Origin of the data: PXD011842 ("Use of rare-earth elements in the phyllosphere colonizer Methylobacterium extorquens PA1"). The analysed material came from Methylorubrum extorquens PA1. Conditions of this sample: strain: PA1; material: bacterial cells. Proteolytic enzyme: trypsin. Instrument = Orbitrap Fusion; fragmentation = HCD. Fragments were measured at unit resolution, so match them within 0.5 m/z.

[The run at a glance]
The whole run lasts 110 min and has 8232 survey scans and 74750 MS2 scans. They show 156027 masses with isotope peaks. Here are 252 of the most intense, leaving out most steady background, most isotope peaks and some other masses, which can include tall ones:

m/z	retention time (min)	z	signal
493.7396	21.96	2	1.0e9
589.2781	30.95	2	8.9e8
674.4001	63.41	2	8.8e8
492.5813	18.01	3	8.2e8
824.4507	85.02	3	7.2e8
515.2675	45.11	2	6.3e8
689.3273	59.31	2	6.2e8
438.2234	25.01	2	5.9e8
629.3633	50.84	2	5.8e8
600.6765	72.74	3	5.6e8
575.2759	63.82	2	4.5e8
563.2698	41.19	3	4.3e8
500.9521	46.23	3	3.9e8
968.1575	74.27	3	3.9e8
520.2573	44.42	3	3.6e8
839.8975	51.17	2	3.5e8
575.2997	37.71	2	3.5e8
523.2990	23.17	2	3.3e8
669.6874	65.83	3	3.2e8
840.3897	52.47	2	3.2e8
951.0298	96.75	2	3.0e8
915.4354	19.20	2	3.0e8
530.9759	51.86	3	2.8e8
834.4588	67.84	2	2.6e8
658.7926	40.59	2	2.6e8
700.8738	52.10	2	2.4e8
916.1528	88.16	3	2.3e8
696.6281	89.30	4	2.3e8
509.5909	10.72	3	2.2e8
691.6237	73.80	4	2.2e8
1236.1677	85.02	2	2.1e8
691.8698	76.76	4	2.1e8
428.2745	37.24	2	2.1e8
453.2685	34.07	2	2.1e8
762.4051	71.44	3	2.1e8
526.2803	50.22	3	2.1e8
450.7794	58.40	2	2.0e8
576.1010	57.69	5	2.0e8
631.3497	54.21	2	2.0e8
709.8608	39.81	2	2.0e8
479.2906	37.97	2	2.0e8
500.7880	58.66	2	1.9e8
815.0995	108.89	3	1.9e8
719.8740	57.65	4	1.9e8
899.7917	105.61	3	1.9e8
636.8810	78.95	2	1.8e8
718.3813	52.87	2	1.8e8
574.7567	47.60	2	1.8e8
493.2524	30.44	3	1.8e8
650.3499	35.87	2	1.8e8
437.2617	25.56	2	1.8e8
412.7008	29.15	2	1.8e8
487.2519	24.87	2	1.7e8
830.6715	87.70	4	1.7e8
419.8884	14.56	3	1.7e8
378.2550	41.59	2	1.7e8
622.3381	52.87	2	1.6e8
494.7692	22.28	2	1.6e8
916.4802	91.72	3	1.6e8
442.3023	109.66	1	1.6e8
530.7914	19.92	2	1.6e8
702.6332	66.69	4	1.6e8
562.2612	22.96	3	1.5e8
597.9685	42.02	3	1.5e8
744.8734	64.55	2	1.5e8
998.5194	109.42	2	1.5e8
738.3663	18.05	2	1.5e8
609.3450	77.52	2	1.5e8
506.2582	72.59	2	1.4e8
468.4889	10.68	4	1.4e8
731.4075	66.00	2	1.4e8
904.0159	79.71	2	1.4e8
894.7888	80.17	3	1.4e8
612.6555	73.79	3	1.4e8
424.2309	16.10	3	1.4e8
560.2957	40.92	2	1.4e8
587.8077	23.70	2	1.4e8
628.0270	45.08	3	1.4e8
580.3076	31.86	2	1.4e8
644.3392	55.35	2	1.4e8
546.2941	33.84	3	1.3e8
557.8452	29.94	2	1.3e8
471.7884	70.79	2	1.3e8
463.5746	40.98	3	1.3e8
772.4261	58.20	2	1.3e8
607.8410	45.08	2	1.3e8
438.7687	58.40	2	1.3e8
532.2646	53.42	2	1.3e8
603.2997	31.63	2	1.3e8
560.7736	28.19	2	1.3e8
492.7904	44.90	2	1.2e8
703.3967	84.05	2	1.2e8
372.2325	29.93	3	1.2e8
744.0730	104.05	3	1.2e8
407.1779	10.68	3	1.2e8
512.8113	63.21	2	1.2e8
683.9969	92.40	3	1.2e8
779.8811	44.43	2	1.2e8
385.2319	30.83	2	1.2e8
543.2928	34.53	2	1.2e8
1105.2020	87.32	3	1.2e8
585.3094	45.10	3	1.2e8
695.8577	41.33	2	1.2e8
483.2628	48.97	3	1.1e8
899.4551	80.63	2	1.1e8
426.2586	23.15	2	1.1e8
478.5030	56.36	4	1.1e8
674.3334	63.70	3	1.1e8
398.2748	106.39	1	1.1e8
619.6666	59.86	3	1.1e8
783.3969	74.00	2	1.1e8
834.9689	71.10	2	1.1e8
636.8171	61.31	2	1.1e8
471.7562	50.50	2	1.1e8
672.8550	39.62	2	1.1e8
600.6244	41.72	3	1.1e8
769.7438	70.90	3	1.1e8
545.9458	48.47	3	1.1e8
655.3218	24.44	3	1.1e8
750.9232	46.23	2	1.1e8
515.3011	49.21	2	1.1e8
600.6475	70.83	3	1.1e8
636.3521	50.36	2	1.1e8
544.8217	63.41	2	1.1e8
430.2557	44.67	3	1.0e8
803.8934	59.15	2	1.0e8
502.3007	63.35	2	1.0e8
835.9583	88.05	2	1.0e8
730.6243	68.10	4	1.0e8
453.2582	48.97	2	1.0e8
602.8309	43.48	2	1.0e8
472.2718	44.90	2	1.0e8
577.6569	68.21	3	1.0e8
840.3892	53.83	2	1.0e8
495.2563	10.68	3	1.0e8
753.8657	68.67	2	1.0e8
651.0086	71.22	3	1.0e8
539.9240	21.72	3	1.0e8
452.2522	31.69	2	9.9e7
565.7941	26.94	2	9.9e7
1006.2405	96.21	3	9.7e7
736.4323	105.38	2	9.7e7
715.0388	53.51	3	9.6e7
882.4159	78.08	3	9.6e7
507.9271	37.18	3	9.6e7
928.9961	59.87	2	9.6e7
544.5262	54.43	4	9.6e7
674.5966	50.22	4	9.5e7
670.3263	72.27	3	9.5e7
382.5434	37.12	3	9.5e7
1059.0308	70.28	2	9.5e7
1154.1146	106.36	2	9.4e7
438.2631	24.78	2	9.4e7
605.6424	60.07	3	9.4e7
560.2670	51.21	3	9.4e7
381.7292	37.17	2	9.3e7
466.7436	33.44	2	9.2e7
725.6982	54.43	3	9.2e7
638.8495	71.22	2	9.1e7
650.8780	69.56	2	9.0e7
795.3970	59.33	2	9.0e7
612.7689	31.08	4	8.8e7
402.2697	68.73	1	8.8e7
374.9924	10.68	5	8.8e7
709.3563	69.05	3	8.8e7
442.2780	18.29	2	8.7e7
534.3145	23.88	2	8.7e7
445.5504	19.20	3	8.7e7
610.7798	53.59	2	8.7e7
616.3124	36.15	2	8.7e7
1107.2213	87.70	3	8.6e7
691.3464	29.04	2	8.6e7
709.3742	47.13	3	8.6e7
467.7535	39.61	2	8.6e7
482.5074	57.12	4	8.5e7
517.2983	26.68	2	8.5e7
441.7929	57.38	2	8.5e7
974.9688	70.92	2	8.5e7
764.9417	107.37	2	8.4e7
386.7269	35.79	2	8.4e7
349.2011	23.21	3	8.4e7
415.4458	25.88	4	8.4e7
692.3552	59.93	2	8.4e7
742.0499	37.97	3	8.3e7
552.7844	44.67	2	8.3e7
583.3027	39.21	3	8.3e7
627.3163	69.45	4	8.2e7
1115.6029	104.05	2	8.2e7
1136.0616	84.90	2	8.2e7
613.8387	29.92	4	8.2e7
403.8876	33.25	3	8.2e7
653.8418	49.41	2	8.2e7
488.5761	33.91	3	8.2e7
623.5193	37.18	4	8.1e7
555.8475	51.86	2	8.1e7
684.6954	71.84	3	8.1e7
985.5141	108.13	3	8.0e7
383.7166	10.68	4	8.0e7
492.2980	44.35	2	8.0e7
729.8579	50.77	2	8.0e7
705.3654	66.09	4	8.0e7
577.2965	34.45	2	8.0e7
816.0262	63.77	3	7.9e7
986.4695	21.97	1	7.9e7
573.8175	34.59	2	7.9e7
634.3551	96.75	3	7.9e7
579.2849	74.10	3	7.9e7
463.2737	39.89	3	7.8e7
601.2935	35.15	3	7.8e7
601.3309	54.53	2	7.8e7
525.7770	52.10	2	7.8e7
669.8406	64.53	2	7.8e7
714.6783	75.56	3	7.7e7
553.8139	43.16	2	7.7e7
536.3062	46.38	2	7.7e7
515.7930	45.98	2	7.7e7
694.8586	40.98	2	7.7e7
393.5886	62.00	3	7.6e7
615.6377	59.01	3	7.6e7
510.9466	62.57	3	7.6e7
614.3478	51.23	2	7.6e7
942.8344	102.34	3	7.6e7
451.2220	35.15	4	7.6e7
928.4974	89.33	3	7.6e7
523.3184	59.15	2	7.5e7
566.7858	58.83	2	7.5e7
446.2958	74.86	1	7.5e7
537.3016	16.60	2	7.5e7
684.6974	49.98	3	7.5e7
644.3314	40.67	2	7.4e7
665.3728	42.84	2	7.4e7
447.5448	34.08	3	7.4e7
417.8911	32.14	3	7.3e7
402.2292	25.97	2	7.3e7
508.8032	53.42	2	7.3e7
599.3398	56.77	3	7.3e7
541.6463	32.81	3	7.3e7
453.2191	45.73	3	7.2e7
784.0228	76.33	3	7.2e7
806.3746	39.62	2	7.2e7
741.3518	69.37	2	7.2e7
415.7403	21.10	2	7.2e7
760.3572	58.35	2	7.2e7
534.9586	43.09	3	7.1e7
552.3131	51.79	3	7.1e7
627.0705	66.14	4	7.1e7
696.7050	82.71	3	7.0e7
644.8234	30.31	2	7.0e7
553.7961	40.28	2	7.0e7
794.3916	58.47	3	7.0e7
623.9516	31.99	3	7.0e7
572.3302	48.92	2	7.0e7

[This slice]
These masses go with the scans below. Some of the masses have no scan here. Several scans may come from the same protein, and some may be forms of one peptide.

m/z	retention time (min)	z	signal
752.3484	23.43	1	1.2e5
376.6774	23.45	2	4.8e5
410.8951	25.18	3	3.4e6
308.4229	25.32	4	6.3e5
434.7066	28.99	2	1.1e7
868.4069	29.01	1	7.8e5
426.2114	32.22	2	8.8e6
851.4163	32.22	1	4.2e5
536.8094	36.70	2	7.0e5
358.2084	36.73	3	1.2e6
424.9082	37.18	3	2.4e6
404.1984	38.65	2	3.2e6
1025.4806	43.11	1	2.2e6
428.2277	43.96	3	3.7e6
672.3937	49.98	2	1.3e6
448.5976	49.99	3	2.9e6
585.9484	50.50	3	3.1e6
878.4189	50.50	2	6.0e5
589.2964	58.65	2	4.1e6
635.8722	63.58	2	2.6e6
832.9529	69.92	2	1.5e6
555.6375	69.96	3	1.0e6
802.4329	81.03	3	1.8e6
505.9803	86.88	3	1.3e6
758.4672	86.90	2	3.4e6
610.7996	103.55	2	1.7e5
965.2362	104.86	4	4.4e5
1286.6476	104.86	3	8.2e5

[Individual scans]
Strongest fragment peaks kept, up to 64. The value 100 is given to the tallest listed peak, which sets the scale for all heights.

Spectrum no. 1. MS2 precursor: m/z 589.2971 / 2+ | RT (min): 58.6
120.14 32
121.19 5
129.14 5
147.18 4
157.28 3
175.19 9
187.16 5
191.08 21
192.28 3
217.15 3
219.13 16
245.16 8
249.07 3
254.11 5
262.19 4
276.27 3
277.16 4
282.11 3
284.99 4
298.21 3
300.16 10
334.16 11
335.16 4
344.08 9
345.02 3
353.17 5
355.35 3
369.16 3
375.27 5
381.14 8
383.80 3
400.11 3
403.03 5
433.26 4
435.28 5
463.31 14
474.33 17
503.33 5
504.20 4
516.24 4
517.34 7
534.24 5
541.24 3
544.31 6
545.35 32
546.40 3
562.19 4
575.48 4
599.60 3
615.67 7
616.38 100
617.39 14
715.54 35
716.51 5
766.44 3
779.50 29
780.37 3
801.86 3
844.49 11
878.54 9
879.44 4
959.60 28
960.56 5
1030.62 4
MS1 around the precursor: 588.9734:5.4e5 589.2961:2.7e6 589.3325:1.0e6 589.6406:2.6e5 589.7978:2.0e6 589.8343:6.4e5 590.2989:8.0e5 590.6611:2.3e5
Match: FADEVAAALDR
How sure: very high
Source protein: Host cell attachment protein (BK022_07055, A0A1S1P7E1, Methylorubrum extorquens)
Peak assignments: [(175.19, "y1"), (474.33, "y4"), (545.35, "y5"), (616.38, "y6"), (715.54, "y7"), (844.49, "y8"), (959.60, "y9"), (1030.62, "y10"), (219.13, "b2"), (334.16, "b3"), (463.31, "b4"), (562.19, "b5"), (544.31, "b5-H2O"), (191.08, "a2"), (435.28, "a4"), (546.40, "y5 M+1"), (617.39, "y6 M+1"), (716.51, "y7 M+1"), (960.56, "y9 M+1")]

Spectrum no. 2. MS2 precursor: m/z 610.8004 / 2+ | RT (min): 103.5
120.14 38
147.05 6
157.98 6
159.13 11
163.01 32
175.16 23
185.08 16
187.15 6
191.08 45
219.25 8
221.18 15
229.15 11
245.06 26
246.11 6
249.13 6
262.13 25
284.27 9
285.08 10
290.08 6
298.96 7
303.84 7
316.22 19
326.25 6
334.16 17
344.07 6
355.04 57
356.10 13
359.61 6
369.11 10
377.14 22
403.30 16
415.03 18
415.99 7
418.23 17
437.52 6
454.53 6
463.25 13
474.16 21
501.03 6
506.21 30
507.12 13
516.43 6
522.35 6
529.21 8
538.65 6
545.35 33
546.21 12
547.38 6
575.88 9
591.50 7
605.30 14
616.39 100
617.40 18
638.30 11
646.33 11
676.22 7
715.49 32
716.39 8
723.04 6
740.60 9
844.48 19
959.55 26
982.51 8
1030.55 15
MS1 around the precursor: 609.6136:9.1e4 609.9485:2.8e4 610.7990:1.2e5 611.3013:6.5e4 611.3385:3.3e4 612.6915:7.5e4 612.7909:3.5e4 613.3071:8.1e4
Relative to scan 1, the neutral mass is about 43.01 Da heavier. Shared peaks include scan 1's y1, y4, y5, y6, y7, y8, y9 and y10. Shifted by that mass: scan 1's b2 to 262.13, b3 to 377.14, b4 to 506.21, b5 to 605.30.
Match: (carb)-FADEVAAALDR
How sure: high
Source protein: Host cell attachment protein (BK022_07055, A0A1S1P7E1, Methylorubrum extorquens)
Peak assignments: [(175.16, "y1"), (290.08, "y2"), (403.30, "y3"), (474.16, "y4"), (545.35, "y5"), (616.39, "y6"), (715.49, "y7"), (844.48, "y8"), (959.55, "y9"), (1030.55, "y10"), (191.08, "b1"), (262.13, "b2"), (377.14, "b3"), (506.21, "b4"), (605.30, "b5"), (676.22, "b6"), (163.01, "a1"), (120.14, "Imm-F"), (507.12, "b4 M+1"), (546.21, "y5 M+1"), (617.40, "y6 M+1"), (716.39, "y7 M+1")]

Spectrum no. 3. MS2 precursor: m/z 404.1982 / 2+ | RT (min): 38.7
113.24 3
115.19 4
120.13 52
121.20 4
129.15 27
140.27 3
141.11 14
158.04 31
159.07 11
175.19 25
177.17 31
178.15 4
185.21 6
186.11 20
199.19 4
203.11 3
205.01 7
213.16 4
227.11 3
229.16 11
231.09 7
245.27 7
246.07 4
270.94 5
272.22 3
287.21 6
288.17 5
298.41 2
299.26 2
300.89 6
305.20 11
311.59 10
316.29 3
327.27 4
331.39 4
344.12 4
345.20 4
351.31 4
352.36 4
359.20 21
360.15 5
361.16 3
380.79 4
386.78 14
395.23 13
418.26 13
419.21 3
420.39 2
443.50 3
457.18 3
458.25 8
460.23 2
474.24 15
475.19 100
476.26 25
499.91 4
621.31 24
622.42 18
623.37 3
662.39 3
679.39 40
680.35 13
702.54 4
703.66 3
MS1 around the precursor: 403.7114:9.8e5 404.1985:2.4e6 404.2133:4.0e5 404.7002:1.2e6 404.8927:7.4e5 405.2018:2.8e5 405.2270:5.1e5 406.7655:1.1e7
Match: GAGFGGWR
How sure: very high
Source protein: Sulfur globule protein (TK0001_3629, A0A2N9ASA0, Methylorubrum extorquens)
Peak assignments: [(175.19, "y1"), (418.26, "y3"), (475.19, "y4"), (679.39, "y6"), (129.15, "b2"), (186.11, "b3"), (458.25, "y4-NH3"), (662.39, "y6-NH3"), (158.04, "a3"), (305.20, "a4"), (395.23, "prec-H2O²⁺"), (120.13, "Imm-F"), (476.26, "y4 M+1"), (680.35, "y6 M+1")]

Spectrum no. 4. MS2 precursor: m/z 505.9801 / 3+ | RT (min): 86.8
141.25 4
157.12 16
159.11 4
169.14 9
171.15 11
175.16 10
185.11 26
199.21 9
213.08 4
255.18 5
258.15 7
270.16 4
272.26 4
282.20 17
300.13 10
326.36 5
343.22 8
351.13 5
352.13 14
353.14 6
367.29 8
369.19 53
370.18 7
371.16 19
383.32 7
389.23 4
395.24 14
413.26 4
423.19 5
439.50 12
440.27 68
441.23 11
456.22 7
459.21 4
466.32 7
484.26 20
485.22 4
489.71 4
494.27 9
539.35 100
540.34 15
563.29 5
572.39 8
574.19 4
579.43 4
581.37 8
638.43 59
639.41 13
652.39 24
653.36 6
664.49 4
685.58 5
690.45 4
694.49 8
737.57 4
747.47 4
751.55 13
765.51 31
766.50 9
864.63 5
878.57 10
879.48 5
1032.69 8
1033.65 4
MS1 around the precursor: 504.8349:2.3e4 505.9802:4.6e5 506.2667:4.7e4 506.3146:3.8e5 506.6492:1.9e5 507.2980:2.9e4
Match: IADAIPALIVVAPPR
How sure: very high
Source protein: Host cell attachment protein (BK022_07055, A0A1S1P7E1, Methylorubrum extorquens)
Peak assignments: [(175.16, "y1"), (369.19, "y3"), (440.27, "y4"), (539.35, "y5"), (270.16, "y5²⁺"), (638.43, "y6"), (751.55, "y7"), (864.63, "y8"), (1032.69, "y10"), (185.11, "b2"), (300.13, "b3"), (371.16, "b4"), (484.26, "b5"), (581.37, "b6"), (652.39, "b7"), (765.51, "b8"), (383.32, "b8²⁺"), (878.57, "b9"), (255.18, "y2-NH3"), (352.13, "y3-NH3"), (282.20, "b3-H2O"), (466.32, "b5-H2O"), (563.29, "b6-H2O"), (747.47, "b8-H2O"), (343.22, "a4"), (157.12, "a2 or y1-H2O"), (370.18, "y3 M+1"), (441.23, "y4 M+1"), (485.22, "b5 M+1"), (540.34, "y5 M+1"), (639.41, "y6 M+1"), (653.36, "b7 M+1"), (766.50, "b8 M+1"), (879.48, "b9 M+1"), (1033.65, "y10 M+1")]

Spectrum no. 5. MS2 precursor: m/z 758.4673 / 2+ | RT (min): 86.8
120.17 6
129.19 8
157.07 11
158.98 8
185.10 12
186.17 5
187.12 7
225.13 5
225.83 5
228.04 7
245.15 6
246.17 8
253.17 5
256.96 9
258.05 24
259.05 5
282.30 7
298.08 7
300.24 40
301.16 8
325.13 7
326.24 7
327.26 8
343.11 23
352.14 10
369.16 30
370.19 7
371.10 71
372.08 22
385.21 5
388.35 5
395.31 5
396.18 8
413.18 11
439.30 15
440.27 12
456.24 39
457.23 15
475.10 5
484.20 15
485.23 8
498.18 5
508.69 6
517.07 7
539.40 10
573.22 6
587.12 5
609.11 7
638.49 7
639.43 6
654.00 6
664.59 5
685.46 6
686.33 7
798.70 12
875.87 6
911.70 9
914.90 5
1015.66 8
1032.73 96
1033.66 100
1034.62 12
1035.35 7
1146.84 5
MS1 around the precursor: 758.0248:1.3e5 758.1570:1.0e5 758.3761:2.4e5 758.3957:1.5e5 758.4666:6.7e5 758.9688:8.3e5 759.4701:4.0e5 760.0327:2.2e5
The same neutral mass as scan 4, in a different charge state and at about the same time. The peaks in common include that scan's b2, b3, b4, b5, y3, y5, y6 and y10.
Match: IADAIPALIVVAPPR
How sure: very high
Source protein: Host cell attachment protein (BK022_07055, A0A1S1P7E1, Methylorubrum extorquens)
Peak assignments: [(369.16, "y3"), (539.40, "y5"), (638.49, "y6"), (1032.73, "y10"), (517.07, "y10²⁺"), (609.11, "y12²⁺"), (185.10, "b2"), (300.24, "b3"), (371.10, "b4"), (484.20, "b5"), (352.14, "y3-NH3"), (1015.66, "y10-NH3"), (282.30, "b3-H2O"), (343.11, "a4"), (456.24, "a5"), (157.07, "a2 or y1-H2O"), (370.19, "y3 M+1"), (372.08, "b4 M+1")]

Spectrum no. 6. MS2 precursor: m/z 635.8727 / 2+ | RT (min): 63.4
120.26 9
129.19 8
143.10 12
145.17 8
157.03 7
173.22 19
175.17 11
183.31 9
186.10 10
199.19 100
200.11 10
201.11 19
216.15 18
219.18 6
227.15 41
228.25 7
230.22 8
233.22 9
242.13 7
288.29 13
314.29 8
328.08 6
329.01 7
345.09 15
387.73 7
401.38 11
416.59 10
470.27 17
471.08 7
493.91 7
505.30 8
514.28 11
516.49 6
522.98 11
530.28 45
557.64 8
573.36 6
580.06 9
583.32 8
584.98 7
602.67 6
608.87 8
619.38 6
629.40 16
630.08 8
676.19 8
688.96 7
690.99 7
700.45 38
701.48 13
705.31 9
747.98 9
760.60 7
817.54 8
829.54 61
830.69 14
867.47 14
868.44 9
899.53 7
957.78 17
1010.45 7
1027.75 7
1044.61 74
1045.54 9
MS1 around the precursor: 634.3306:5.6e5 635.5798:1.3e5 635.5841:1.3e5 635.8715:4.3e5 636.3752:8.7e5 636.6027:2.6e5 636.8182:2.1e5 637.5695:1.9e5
Match: LISQEAVEILR
How sure: very high
Source protein: hydroxymethylpyrimidine kinase (thiD, A0A2N9AJC6, Methylorubrum extorquens)
Peak assignments: [(175.17, "y1"), (288.29, "y2"), (401.38, "y3"), (530.28, "y4"), (629.40, "y5"), (700.45, "y6"), (829.54, "y7"), (1044.61, "y9"), (522.98, "y9²⁺"), (227.15, "b2"), (314.29, "b3"), (199.19, "a2"), (701.48, "y6 M+1"), (830.69, "y7 M+1"), (1045.54, "y9 M+1")]

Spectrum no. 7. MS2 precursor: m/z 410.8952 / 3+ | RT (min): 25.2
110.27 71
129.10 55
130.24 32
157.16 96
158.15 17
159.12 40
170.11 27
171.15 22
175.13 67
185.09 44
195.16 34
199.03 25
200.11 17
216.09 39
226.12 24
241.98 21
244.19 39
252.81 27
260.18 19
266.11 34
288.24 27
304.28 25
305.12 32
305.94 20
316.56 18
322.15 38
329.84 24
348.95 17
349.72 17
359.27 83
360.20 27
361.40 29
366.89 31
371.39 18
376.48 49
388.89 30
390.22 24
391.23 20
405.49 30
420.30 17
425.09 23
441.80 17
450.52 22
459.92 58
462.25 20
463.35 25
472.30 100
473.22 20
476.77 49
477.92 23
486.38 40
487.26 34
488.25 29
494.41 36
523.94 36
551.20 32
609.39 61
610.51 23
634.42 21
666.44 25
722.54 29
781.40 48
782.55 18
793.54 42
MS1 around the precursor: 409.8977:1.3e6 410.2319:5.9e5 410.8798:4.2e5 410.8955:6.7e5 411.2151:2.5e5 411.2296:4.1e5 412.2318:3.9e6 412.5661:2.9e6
Match: NEGHALHLALR
How sure: very high
Source protein: Host cell attachment protein (BK022_07055, A0A1S1P7E1, Methylorubrum extorquens)
Peak assignments: [(175.13, "y1"), (288.24, "y2"), (359.27, "y3"), (472.30, "y4"), (609.39, "y5"), (305.12, "y5²⁺"), (722.54, "y6"), (793.54, "y7"), (494.41, "y9²⁺"), (244.19, "b2"), (157.16, "y1-H2O"), (226.12, "b2-H2O"), (371.39, "b7-H2O²⁺"), (463.35, "b9-H2O²⁺"), (216.09, "a2"), (110.27, "Imm-H"), (360.20, "y3 M+1"), (473.22, "y4 M+1"), (610.51, "y5 M+1")]

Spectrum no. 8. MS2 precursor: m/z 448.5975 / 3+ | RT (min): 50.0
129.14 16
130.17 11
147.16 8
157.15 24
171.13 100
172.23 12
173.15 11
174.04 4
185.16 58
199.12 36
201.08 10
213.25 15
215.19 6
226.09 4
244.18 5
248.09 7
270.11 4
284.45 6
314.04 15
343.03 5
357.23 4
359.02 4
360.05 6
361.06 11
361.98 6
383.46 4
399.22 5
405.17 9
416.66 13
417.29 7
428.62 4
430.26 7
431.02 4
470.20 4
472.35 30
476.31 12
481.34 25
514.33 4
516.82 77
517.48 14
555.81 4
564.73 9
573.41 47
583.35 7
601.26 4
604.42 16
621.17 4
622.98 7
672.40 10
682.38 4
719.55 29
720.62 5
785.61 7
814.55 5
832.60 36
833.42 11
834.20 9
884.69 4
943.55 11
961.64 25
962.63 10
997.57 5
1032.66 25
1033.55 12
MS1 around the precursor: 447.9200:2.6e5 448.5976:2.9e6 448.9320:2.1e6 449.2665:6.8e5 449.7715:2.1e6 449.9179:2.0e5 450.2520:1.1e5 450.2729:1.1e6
Match: VVIAEIDKDLTK
How sure: very high
Source protein: Host cell attachment protein (BK022_07055, A0A1S1P7E1, Methylorubrum extorquens)
Peak assignments: [(147.16, "y1"), (248.09, "y2"), (476.31, "y4"), (604.42, "y5"), (719.55, "y6"), (832.60, "y7"), (416.66, "y7²⁺"), (961.64, "y8"), (481.34, "y8²⁺"), (1032.66, "y9"), (516.82, "y9²⁺"), (573.41, "y10²⁺"), (622.98, "y11²⁺"), (199.12, "b2"), (383.46, "b4"), (129.14, "y1-H2O"), (814.55, "y7-H2O"), (943.55, "y8-H2O"), (472.35, "y8-H2O²⁺"), (171.13, "a2"), (720.62, "y6 M+1"), (833.42, "y7 M+1"), (962.63, "y8 M+1"), (1033.55, "y9 M+1")]

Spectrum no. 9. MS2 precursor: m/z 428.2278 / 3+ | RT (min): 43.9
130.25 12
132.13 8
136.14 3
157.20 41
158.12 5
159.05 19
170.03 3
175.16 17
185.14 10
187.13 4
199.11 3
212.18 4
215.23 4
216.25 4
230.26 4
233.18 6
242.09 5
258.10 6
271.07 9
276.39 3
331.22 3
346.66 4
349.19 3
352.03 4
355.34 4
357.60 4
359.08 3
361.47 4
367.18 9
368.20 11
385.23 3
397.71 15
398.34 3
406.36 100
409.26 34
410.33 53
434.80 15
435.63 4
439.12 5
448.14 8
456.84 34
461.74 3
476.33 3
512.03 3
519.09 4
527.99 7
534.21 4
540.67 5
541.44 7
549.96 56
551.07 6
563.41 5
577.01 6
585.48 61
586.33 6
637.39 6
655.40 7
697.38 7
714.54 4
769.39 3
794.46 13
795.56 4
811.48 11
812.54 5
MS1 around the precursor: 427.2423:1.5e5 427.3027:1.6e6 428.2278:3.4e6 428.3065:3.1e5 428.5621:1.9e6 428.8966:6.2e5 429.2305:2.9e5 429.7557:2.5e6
Match: LAWTPYGYRR
How sure: very high
Source protein: Sulfur globule protein (TK0001_3629, A0A2N9ASA0, Methylorubrum extorquens)
Peak assignments: [(175.16, "y1"), (331.22, "y2"), (811.48, "y6"), (406.36, "y6²⁺"), (456.84, "y7²⁺"), (549.96, "y8²⁺"), (585.48, "y9²⁺"), (185.14, "b2"), (794.46, "y6-NH3"), (157.20, "a2"), (367.18, "y8³⁺ or b6²⁺"), (136.14, "Imm-Y"), (159.05, "Imm-W"), (795.56, "y6-NH3 M+1"), (812.54, "y6 M+1")]

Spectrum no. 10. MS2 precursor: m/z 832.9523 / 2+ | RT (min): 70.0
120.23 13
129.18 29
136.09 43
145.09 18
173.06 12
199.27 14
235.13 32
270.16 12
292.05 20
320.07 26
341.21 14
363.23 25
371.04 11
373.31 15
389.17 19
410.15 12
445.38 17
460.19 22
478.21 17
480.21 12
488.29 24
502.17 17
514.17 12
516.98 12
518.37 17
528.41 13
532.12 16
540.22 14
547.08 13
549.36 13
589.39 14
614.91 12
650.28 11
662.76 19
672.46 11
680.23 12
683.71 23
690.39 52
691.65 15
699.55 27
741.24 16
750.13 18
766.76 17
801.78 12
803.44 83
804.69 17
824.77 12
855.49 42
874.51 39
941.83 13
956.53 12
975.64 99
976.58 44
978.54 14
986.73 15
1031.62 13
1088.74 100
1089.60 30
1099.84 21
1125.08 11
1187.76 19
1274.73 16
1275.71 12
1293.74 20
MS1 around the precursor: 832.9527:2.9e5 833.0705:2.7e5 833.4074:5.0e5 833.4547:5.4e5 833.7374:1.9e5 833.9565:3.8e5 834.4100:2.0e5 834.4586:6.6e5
Match: VYGASVITALTAQNTR
How sure: very high
Source protein: hydroxymethylpyrimidine kinase (thiD, A0A2N9AJC6, Methylorubrum extorquens)
Peak assignments: [(518.37, "y4"), (589.39, "y5"), (803.44, "y7"), (874.51, "y8"), (975.64, "y9"), (488.29, "y9²⁺"), (1088.74, "y10"), (1187.76, "y11"), (1274.73, "y12"), (320.07, "b3"), (478.21, "b5"), (460.19, "b5-H2O"), (235.13, "a2"), (292.05, "a3"), (363.23, "a4"), (549.36, "a6"), (373.31, "b4-H2O or y3-NH3"), (672.46, "b7-H2O or y6-H2O"), (690.39, "y6 or b7"), (136.09, "Imm-Y"), (976.58, "y9 M+1"), (1089.60, "y10 M+1")]

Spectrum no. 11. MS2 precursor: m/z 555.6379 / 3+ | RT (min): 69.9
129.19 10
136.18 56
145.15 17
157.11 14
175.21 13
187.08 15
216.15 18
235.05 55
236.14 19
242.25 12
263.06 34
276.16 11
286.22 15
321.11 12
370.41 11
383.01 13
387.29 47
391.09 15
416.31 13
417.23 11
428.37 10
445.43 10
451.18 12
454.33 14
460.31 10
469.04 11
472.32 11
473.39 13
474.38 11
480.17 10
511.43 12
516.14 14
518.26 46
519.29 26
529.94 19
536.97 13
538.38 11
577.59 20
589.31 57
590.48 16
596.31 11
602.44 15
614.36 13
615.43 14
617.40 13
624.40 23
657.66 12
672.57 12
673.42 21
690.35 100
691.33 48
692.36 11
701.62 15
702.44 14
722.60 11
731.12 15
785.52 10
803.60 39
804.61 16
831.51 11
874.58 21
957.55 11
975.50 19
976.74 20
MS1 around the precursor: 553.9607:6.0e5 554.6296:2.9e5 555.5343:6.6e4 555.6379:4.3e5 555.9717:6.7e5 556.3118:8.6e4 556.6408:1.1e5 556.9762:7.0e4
Same neutral mass as scan 10, at another charge and at about the same time. The peaks in common include scan 10's y4, y5, y7 and y8.
Match: VYGASVITALTAQNTR
How sure: very high
Source protein: hydroxymethylpyrimidine kinase (thiD, A0A2N9AJC6, Methylorubrum extorquens)
Peak assignments: [(175.21, "y1"), (276.16, "y2"), (518.26, "y4"), (589.31, "y5"), (803.60, "y7"), (874.58, "y8"), (263.06, "b2"), (157.11, "y1-H2O"), (387.29, "b8-H2O²⁺"), (529.94, "b11-H2O²⁺"), (235.05, "a2"), (690.35, "y6 or b7"), (957.55, "b10-H2O or y9-H2O"), (975.50, "y9 or b10"), (136.18, "Imm-Y"), (590.48, "y5 M+1"), (804.61, "y7 M+1")]

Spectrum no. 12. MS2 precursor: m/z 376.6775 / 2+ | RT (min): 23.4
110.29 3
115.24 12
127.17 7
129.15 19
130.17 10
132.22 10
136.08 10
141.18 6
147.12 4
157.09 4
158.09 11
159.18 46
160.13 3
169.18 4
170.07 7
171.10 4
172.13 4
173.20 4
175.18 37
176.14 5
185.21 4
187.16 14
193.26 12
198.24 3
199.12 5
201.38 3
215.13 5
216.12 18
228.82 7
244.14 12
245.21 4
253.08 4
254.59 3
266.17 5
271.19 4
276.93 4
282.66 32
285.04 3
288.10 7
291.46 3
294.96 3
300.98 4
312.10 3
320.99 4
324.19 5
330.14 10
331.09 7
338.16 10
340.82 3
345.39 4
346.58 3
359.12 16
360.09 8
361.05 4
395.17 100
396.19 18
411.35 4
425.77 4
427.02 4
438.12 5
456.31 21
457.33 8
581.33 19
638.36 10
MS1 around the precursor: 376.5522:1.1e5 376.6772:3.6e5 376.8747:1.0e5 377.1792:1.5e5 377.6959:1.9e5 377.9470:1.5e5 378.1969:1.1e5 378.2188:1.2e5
Match: GGGWGYR
How sure: high
Source protein: Sulfur globule protein (TK0001_3629, A0A2N9ASA0, Methylorubrum extorquens)
Peak assignments: [(175.18, "y1"), (338.16, "y2"), (395.17, "y3"), (581.33, "y4"), (638.36, "y5"), (115.24, "b2"), (172.13, "b3"), (158.09, "y1-NH3"), (136.08, "Imm-Y"), (159.18, "Imm-W"), (396.19, "y3 M+1")]

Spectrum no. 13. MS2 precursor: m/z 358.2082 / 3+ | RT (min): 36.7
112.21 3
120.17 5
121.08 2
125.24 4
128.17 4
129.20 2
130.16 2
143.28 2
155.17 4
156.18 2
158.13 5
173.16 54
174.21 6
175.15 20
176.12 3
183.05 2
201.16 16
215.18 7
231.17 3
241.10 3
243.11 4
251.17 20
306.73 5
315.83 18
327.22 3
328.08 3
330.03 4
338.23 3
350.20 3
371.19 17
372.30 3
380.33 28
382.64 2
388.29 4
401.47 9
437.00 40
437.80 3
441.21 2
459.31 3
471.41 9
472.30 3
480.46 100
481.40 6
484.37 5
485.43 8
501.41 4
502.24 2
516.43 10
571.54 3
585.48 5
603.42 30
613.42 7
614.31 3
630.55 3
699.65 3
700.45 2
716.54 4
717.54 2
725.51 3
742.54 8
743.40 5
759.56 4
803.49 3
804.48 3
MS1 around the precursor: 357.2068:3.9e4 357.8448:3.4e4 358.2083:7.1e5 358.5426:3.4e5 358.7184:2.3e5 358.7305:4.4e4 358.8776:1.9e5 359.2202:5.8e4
Match: LSIEEIGRR
How sure: very high
Source protein: Host cell attachment protein (BK022_07055, A0A1S1P7E1, Methylorubrum extorquens)
Peak assignments: [(175.15, "y1"), (388.29, "y3"), (501.41, "y4"), (251.17, "y4²⁺"), (315.83, "y5²⁺"), (759.56, "y6"), (380.33, "y6²⁺"), (437.00, "y7²⁺"), (480.46, "y8²⁺"), (201.16, "b2"), (742.54, "b7"), (471.41, "y8-H2O²⁺"), (173.16, "a2"), (371.19, "y3-NH3 or y6-H2O²⁺"), (743.40, "b7 M+1")]

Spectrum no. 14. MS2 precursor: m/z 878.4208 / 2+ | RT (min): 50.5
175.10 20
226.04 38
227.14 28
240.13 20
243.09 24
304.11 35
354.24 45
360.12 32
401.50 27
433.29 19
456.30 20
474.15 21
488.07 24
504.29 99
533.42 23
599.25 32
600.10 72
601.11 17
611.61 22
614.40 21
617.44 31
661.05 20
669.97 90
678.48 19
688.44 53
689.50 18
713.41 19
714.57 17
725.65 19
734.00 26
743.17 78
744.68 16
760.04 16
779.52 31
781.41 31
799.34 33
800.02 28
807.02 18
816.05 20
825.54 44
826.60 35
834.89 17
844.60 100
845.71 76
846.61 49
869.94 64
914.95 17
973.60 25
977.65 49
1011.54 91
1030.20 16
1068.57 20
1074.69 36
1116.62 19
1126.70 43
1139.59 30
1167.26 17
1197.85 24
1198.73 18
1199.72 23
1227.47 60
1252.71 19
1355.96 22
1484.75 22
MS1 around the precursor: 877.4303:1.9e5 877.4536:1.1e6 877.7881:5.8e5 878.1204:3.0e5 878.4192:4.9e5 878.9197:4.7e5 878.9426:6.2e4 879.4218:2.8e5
Match: SAIEQTDWHAIAEER
How sure: very high
Source protein: a variant or close relative of Host cell attachment protein (BK022_07055, A0A1S1P7E1, Methylorubrum extorquens)
Peak assignments: [(175.10, "y1"), (304.11, "y2"), (433.29, "y3"), (504.29, "y4"), (617.44, "y5"), (688.44, "y6"), (825.54, "y7"), (1011.54, "y8"), (1126.70, "y9"), (1227.47, "y10"), (614.40, "y10²⁺"), (678.48, "y11²⁺"), (1484.75, "y12"), (743.17, "y12²⁺"), (799.34, "y13²⁺"), (834.89, "y14²⁺"), (401.50, "b4"), (1068.57, "b9"), (1139.59, "b10"), (1252.71, "b11"), (734.00, "y12-H2O²⁺"), (689.50, "y6 M+1")]

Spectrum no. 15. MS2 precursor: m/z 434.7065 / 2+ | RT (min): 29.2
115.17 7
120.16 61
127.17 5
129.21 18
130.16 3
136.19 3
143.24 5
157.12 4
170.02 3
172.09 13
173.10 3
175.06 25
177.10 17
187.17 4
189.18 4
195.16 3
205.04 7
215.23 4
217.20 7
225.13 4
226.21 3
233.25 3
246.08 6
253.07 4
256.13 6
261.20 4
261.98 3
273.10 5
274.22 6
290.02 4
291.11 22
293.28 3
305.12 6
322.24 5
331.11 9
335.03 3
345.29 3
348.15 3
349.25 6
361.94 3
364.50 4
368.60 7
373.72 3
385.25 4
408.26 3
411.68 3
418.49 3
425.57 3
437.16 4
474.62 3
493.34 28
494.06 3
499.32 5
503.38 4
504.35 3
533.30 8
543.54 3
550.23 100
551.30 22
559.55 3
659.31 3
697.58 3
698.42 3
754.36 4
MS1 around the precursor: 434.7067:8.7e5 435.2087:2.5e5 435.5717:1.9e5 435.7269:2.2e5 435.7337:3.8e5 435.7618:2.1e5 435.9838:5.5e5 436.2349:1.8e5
Match: GGGFGGGGFR
How sure: very high
Source protein: Sulfur globule protein (TK0001_3629, A0A2N9ASA0, Methylorubrum extorquens)
Peak assignments: [(175.06, "y1"), (322.24, "y2"), (493.34, "y5"), (550.23, "y6"), (754.36, "y8"), (115.17, "b2"), (172.09, "b3"), (157.12, "y1-H2O"), (533.30, "y6-NH3"), (291.11, "a4"), (120.16, "Imm-F"), (551.30, "y6 M+1")]

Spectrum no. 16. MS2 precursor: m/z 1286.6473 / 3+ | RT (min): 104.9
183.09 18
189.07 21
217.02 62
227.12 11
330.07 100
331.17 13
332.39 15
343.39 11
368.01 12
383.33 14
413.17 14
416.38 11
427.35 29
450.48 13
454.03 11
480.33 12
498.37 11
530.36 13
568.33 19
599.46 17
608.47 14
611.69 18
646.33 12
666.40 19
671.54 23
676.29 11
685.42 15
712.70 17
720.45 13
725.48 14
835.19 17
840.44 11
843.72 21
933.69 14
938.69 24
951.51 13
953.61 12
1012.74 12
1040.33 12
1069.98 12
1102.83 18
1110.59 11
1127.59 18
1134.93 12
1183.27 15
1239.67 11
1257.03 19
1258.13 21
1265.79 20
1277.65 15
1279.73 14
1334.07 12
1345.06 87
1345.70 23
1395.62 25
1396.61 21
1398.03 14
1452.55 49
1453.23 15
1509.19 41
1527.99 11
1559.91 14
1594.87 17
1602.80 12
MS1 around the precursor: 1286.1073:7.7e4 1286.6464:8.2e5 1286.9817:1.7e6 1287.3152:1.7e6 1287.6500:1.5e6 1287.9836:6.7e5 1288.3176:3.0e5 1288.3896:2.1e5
Match: SELMPLATIITPNLPEAATLLDEGEAGHENEAVAQGR
How sure: high
Source protein: hydroxymethylpyrimidine kinase (thiD, A0A2N9AJC6, Methylorubrum extorquens)
Peak assignments: [(530.36, "y5"), (1110.59, "y10"), (835.19, "y16²⁺"), (666.40, "y19³⁺"), (1345.06, "y26²⁺"), (1395.62, "y27²⁺"), (217.02, "b2"), (330.07, "b3"), (671.54, "b6"), (189.07, "a2")]

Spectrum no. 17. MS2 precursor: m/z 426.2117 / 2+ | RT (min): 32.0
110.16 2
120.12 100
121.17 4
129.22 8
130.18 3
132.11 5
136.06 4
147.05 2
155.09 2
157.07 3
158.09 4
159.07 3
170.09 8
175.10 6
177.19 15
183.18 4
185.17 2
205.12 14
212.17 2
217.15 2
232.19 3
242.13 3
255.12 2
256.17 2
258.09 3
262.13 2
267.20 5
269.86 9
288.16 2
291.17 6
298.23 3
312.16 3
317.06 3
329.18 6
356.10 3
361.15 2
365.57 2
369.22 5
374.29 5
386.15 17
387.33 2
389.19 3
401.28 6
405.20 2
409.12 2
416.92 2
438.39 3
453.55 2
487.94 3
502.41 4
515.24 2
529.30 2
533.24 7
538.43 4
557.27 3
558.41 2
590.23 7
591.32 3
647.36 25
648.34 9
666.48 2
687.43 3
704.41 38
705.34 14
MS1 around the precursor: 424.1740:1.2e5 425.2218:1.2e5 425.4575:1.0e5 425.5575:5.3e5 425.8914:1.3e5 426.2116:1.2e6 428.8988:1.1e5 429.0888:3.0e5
Match: FGGGFGGPR
How sure: very high
Source protein: Sulfur globule protein (TK0001_3629, A0A2N9ASA0, Methylorubrum extorquens)
Peak assignments: [(175.10, "y1"), (329.18, "y3"), (386.15, "y4"), (533.24, "y5"), (590.23, "y6"), (647.36, "y7"), (704.41, "y8"), (205.12, "b2"), (262.13, "b3"), (157.07, "y1-H2O"), (158.09, "y1-NH3"), (255.12, "y2-NH3"), (312.16, "y3-NH3"), (369.22, "y4-NH3"), (515.24, "y5-H2O"), (177.19, "a2"), (387.33, "y4 M+1"), (591.32, "y6 M+1"), (648.34, "y7 M+1"), (705.34, "y8 M+1")]

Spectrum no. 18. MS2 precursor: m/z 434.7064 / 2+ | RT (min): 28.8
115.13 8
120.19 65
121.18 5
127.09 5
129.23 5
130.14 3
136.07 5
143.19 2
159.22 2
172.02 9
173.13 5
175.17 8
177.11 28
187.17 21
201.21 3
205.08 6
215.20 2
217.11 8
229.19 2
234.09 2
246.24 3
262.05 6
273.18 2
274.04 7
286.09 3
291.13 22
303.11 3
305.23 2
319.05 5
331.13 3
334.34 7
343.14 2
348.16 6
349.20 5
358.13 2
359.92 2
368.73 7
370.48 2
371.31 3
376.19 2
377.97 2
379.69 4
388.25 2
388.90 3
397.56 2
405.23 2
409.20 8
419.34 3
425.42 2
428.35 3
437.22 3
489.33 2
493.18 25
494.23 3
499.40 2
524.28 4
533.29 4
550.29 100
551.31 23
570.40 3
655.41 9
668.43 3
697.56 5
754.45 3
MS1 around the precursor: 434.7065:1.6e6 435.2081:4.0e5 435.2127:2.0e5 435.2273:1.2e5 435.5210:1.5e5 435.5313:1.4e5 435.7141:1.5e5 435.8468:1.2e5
Same precursor as scan 15 and at about the same time. Shared peaks include scan 15's b2, b3, y1, y5, y6 and y8.
Match: GGGFGGGGFR
How sure: very high
Source protein: Sulfur globule protein (TK0001_3629, A0A2N9ASA0, Methylorubrum extorquens)
Peak assignments: [(175.17, "y1"), (493.18, "y5"), (550.29, "y6"), (754.45, "y8"), (115.13, "b2"), (172.02, "b3"), (319.05, "b4"), (376.19, "b5"), (533.29, "y6-NH3"), (358.13, "b5-H2O"), (291.13, "a4"), (120.19, "Imm-F"), (494.23, "y5 M+1"), (551.31, "y6 M+1")]

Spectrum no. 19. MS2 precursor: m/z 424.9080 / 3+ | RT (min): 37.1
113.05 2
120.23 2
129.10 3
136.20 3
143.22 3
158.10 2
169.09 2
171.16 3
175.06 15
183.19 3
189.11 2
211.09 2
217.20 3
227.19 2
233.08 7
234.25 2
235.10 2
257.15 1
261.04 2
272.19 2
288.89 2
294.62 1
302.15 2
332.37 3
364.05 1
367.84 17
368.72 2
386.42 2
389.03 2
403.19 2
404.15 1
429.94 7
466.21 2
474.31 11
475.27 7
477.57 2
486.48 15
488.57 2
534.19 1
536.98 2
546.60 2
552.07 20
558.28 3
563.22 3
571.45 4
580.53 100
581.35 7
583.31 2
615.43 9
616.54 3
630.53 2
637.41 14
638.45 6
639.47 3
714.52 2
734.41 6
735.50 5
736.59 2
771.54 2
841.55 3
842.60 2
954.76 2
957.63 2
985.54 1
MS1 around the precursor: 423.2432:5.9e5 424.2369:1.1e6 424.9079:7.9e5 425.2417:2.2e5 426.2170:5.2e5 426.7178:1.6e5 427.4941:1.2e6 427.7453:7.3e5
Match: IGMLSRPETIR
How sure: very high
Source protein: hydroxymethylpyrimidine kinase (thiD, A0A2N9AJC6, Methylorubrum extorquens)
Peak assignments: [(175.06, "y1"), (615.43, "y5"), (429.94, "y7²⁺"), (486.48, "y8²⁺"), (552.07, "y9²⁺"), (580.53, "y10²⁺"), (171.16, "b2"), (143.22, "a2"), (474.31, "a5"), (616.54, "y5 M+1")]

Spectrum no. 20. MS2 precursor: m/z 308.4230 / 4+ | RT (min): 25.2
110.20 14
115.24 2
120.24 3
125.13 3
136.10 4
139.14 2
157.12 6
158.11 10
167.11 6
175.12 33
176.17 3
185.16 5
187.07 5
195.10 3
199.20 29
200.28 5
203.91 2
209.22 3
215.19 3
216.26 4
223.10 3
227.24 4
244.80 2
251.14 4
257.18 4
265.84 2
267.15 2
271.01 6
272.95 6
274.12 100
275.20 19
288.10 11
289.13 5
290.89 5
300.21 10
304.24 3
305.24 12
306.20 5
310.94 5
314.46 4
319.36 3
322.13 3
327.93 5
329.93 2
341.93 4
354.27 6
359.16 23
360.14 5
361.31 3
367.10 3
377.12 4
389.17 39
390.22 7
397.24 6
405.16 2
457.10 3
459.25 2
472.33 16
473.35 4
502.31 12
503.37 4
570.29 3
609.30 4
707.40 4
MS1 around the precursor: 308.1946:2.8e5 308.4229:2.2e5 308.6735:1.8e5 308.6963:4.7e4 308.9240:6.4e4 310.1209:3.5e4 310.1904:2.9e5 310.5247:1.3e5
The same neutral mass as scan 7, at another charge and at about the same time. The peaks in common include scan 7's y1, y2, y3, y5 and y5²⁺.
Match: NEGHALHLALR
How sure: very high
Source protein: Host cell attachment protein (BK022_07055, A0A1S1P7E1, Methylorubrum extorquens)
Peak assignments: [(175.12, "y1"), (288.10, "y2"), (359.16, "y3"), (609.30, "y5"), (305.24, "y5²⁺"), (158.11, "y1-NH3"), (472.33, "y4 or b9²⁺"), (110.20, "Imm-H"), (360.14, "y3 M+1")]

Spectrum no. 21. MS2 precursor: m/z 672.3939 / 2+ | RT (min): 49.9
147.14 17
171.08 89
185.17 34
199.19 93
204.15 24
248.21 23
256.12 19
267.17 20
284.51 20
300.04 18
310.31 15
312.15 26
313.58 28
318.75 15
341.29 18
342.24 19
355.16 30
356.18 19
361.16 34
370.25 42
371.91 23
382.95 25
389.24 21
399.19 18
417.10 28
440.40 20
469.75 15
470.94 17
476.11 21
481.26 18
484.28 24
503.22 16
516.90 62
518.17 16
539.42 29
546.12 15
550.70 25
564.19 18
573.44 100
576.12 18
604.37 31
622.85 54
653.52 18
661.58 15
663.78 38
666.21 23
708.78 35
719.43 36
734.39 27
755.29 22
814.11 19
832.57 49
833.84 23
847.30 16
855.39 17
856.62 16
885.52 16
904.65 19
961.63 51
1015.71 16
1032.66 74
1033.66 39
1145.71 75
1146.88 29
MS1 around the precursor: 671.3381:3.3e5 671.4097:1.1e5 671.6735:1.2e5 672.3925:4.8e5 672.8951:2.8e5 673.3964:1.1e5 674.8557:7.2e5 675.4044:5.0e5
The same neutral mass as scan 8, at another charge and at about the same time. Shared peaks include that scan's y7, y7²⁺, y8, y8²⁺, y9, y9²⁺, y10²⁺ and y11²⁺.
Match: VVIAEIDKDLTK
How sure: very high
Source protein: Host cell attachment protein (BK022_07055, A0A1S1P7E1, Methylorubrum extorquens)
Peak assignments: [(147.14, "y1"), (248.21, "y2"), (361.16, "y3"), (476.11, "y4"), (604.37, "y5"), (719.43, "y6"), (832.57, "y7"), (417.10, "y7²⁺"), (961.63, "y8"), (481.26, "y8²⁺"), (1032.66, "y9"), (516.90, "y9²⁺"), (1145.71, "y10"), (573.44, "y10²⁺"), (622.85, "y11²⁺"), (199.19, "b2"), (312.15, "b3"), (171.08, "a2"), (355.16, "a4"), (484.28, "a5"), (663.78, "prec-H2O²⁺"), (1033.66, "y9 M+1"), (1146.88, "y10 M+1")]

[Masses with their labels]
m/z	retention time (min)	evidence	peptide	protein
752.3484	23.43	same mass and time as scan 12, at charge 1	GGGWGYR	Sulfur globule protein (A0A2N9ASA0)
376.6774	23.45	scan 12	GGGWGYR	Sulfur globule protein (A0A2N9ASA0)
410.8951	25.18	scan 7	NEGHALHLALR	Host cell attachment protein (A0A1S1P7E1)
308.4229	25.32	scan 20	NEGHALHLALR	Host cell attachment protein (A0A1S1P7E1)
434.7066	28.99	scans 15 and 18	GGGFGGGGFR	Sulfur globule protein (A0A2N9ASA0)
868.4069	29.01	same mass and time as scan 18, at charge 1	GGGFGGGGFR	Sulfur globule protein (A0A2N9ASA0)
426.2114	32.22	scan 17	FGGGFGGPR	Sulfur globule protein (A0A2N9ASA0)
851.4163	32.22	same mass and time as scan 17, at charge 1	FGGGFGGPR	Sulfur globule protein (A0A2N9ASA0)
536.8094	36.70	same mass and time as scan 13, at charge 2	LSIEEIGRR	Host cell attachment protein (A0A1S1P7E1)
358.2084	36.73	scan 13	LSIEEIGRR	Host cell attachment protein (A0A1S1P7E1)
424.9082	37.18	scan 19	IGMLSRPETIR	thiD
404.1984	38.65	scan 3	GAGFGGWR	Sulfur globule protein (A0A2N9ASA0)
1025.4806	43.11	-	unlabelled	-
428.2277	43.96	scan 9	LAWTPYGYRR	Sulfur globule protein (A0A2N9ASA0)
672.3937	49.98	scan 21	VVIAEIDKDLTK	Host cell attachment protein (A0A1S1P7E1)
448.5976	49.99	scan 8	VVIAEIDKDLTK	Host cell attachment protein (A0A1S1P7E1)
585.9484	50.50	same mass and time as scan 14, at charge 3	SAIEQTDWHAIAEER	a variant or close relative of Host cell attachment protein (A0A1S1P7E1)
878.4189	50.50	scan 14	SAIEQTDWHAIAEER	a variant or close relative of Host cell attachment protein (A0A1S1P7E1)
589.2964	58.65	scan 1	FADEVAAALDR	Host cell attachment protein (A0A1S1P7E1)
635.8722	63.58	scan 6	LISQEAVEILR	thiD
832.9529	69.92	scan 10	VYGASVITALTAQNTR	thiD
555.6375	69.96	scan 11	VYGASVITALTAQNTR	thiD
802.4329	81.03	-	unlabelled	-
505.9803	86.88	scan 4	IADAIPALIVVAPPR	Host cell attachment protein (A0A1S1P7E1)
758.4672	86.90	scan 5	IADAIPALIVVAPPR	Host cell attachment protein (A0A1S1P7E1)
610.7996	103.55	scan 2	(carb)-FADEVAAALDR	Host cell attachment protein (A0A1S1P7E1)
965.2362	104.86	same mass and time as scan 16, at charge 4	SELMPLATIITPNLPEAATLLDEGEAGHENEAVAQGR	thiD
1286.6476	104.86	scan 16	SELMPLATIITPNLPEAATLLDEGEAGHENEAVAQGR	thiD

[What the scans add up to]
- Scans 1, 2, 4, 5, 7, 8, 13, 14, 20 and 21: 6 peptides of Host cell attachment protein (BK022_07055, A0A1S1P7E1, Methylorubrum extorquens) or of its close relatives.
- Scans 3, 9, 12, 15, 17 and 18: 5 peptides of Sulfur globule protein (TK0001_3629, A0A2N9ASA0, Methylorubrum extorquens). These scans cover residues 35-44, 72-80, 94-101, 109-115 and 172-181 of its 188 residues.
- Scans 6, 10, 11, 16 and 19: 4 peptides of hydroxymethylpyrimidine kinase (thiD, A0A2N9AJC6, Methylorubrum extorquens). These scans cover residues 31-46, 77-87 and 116-163 of its 268 residues.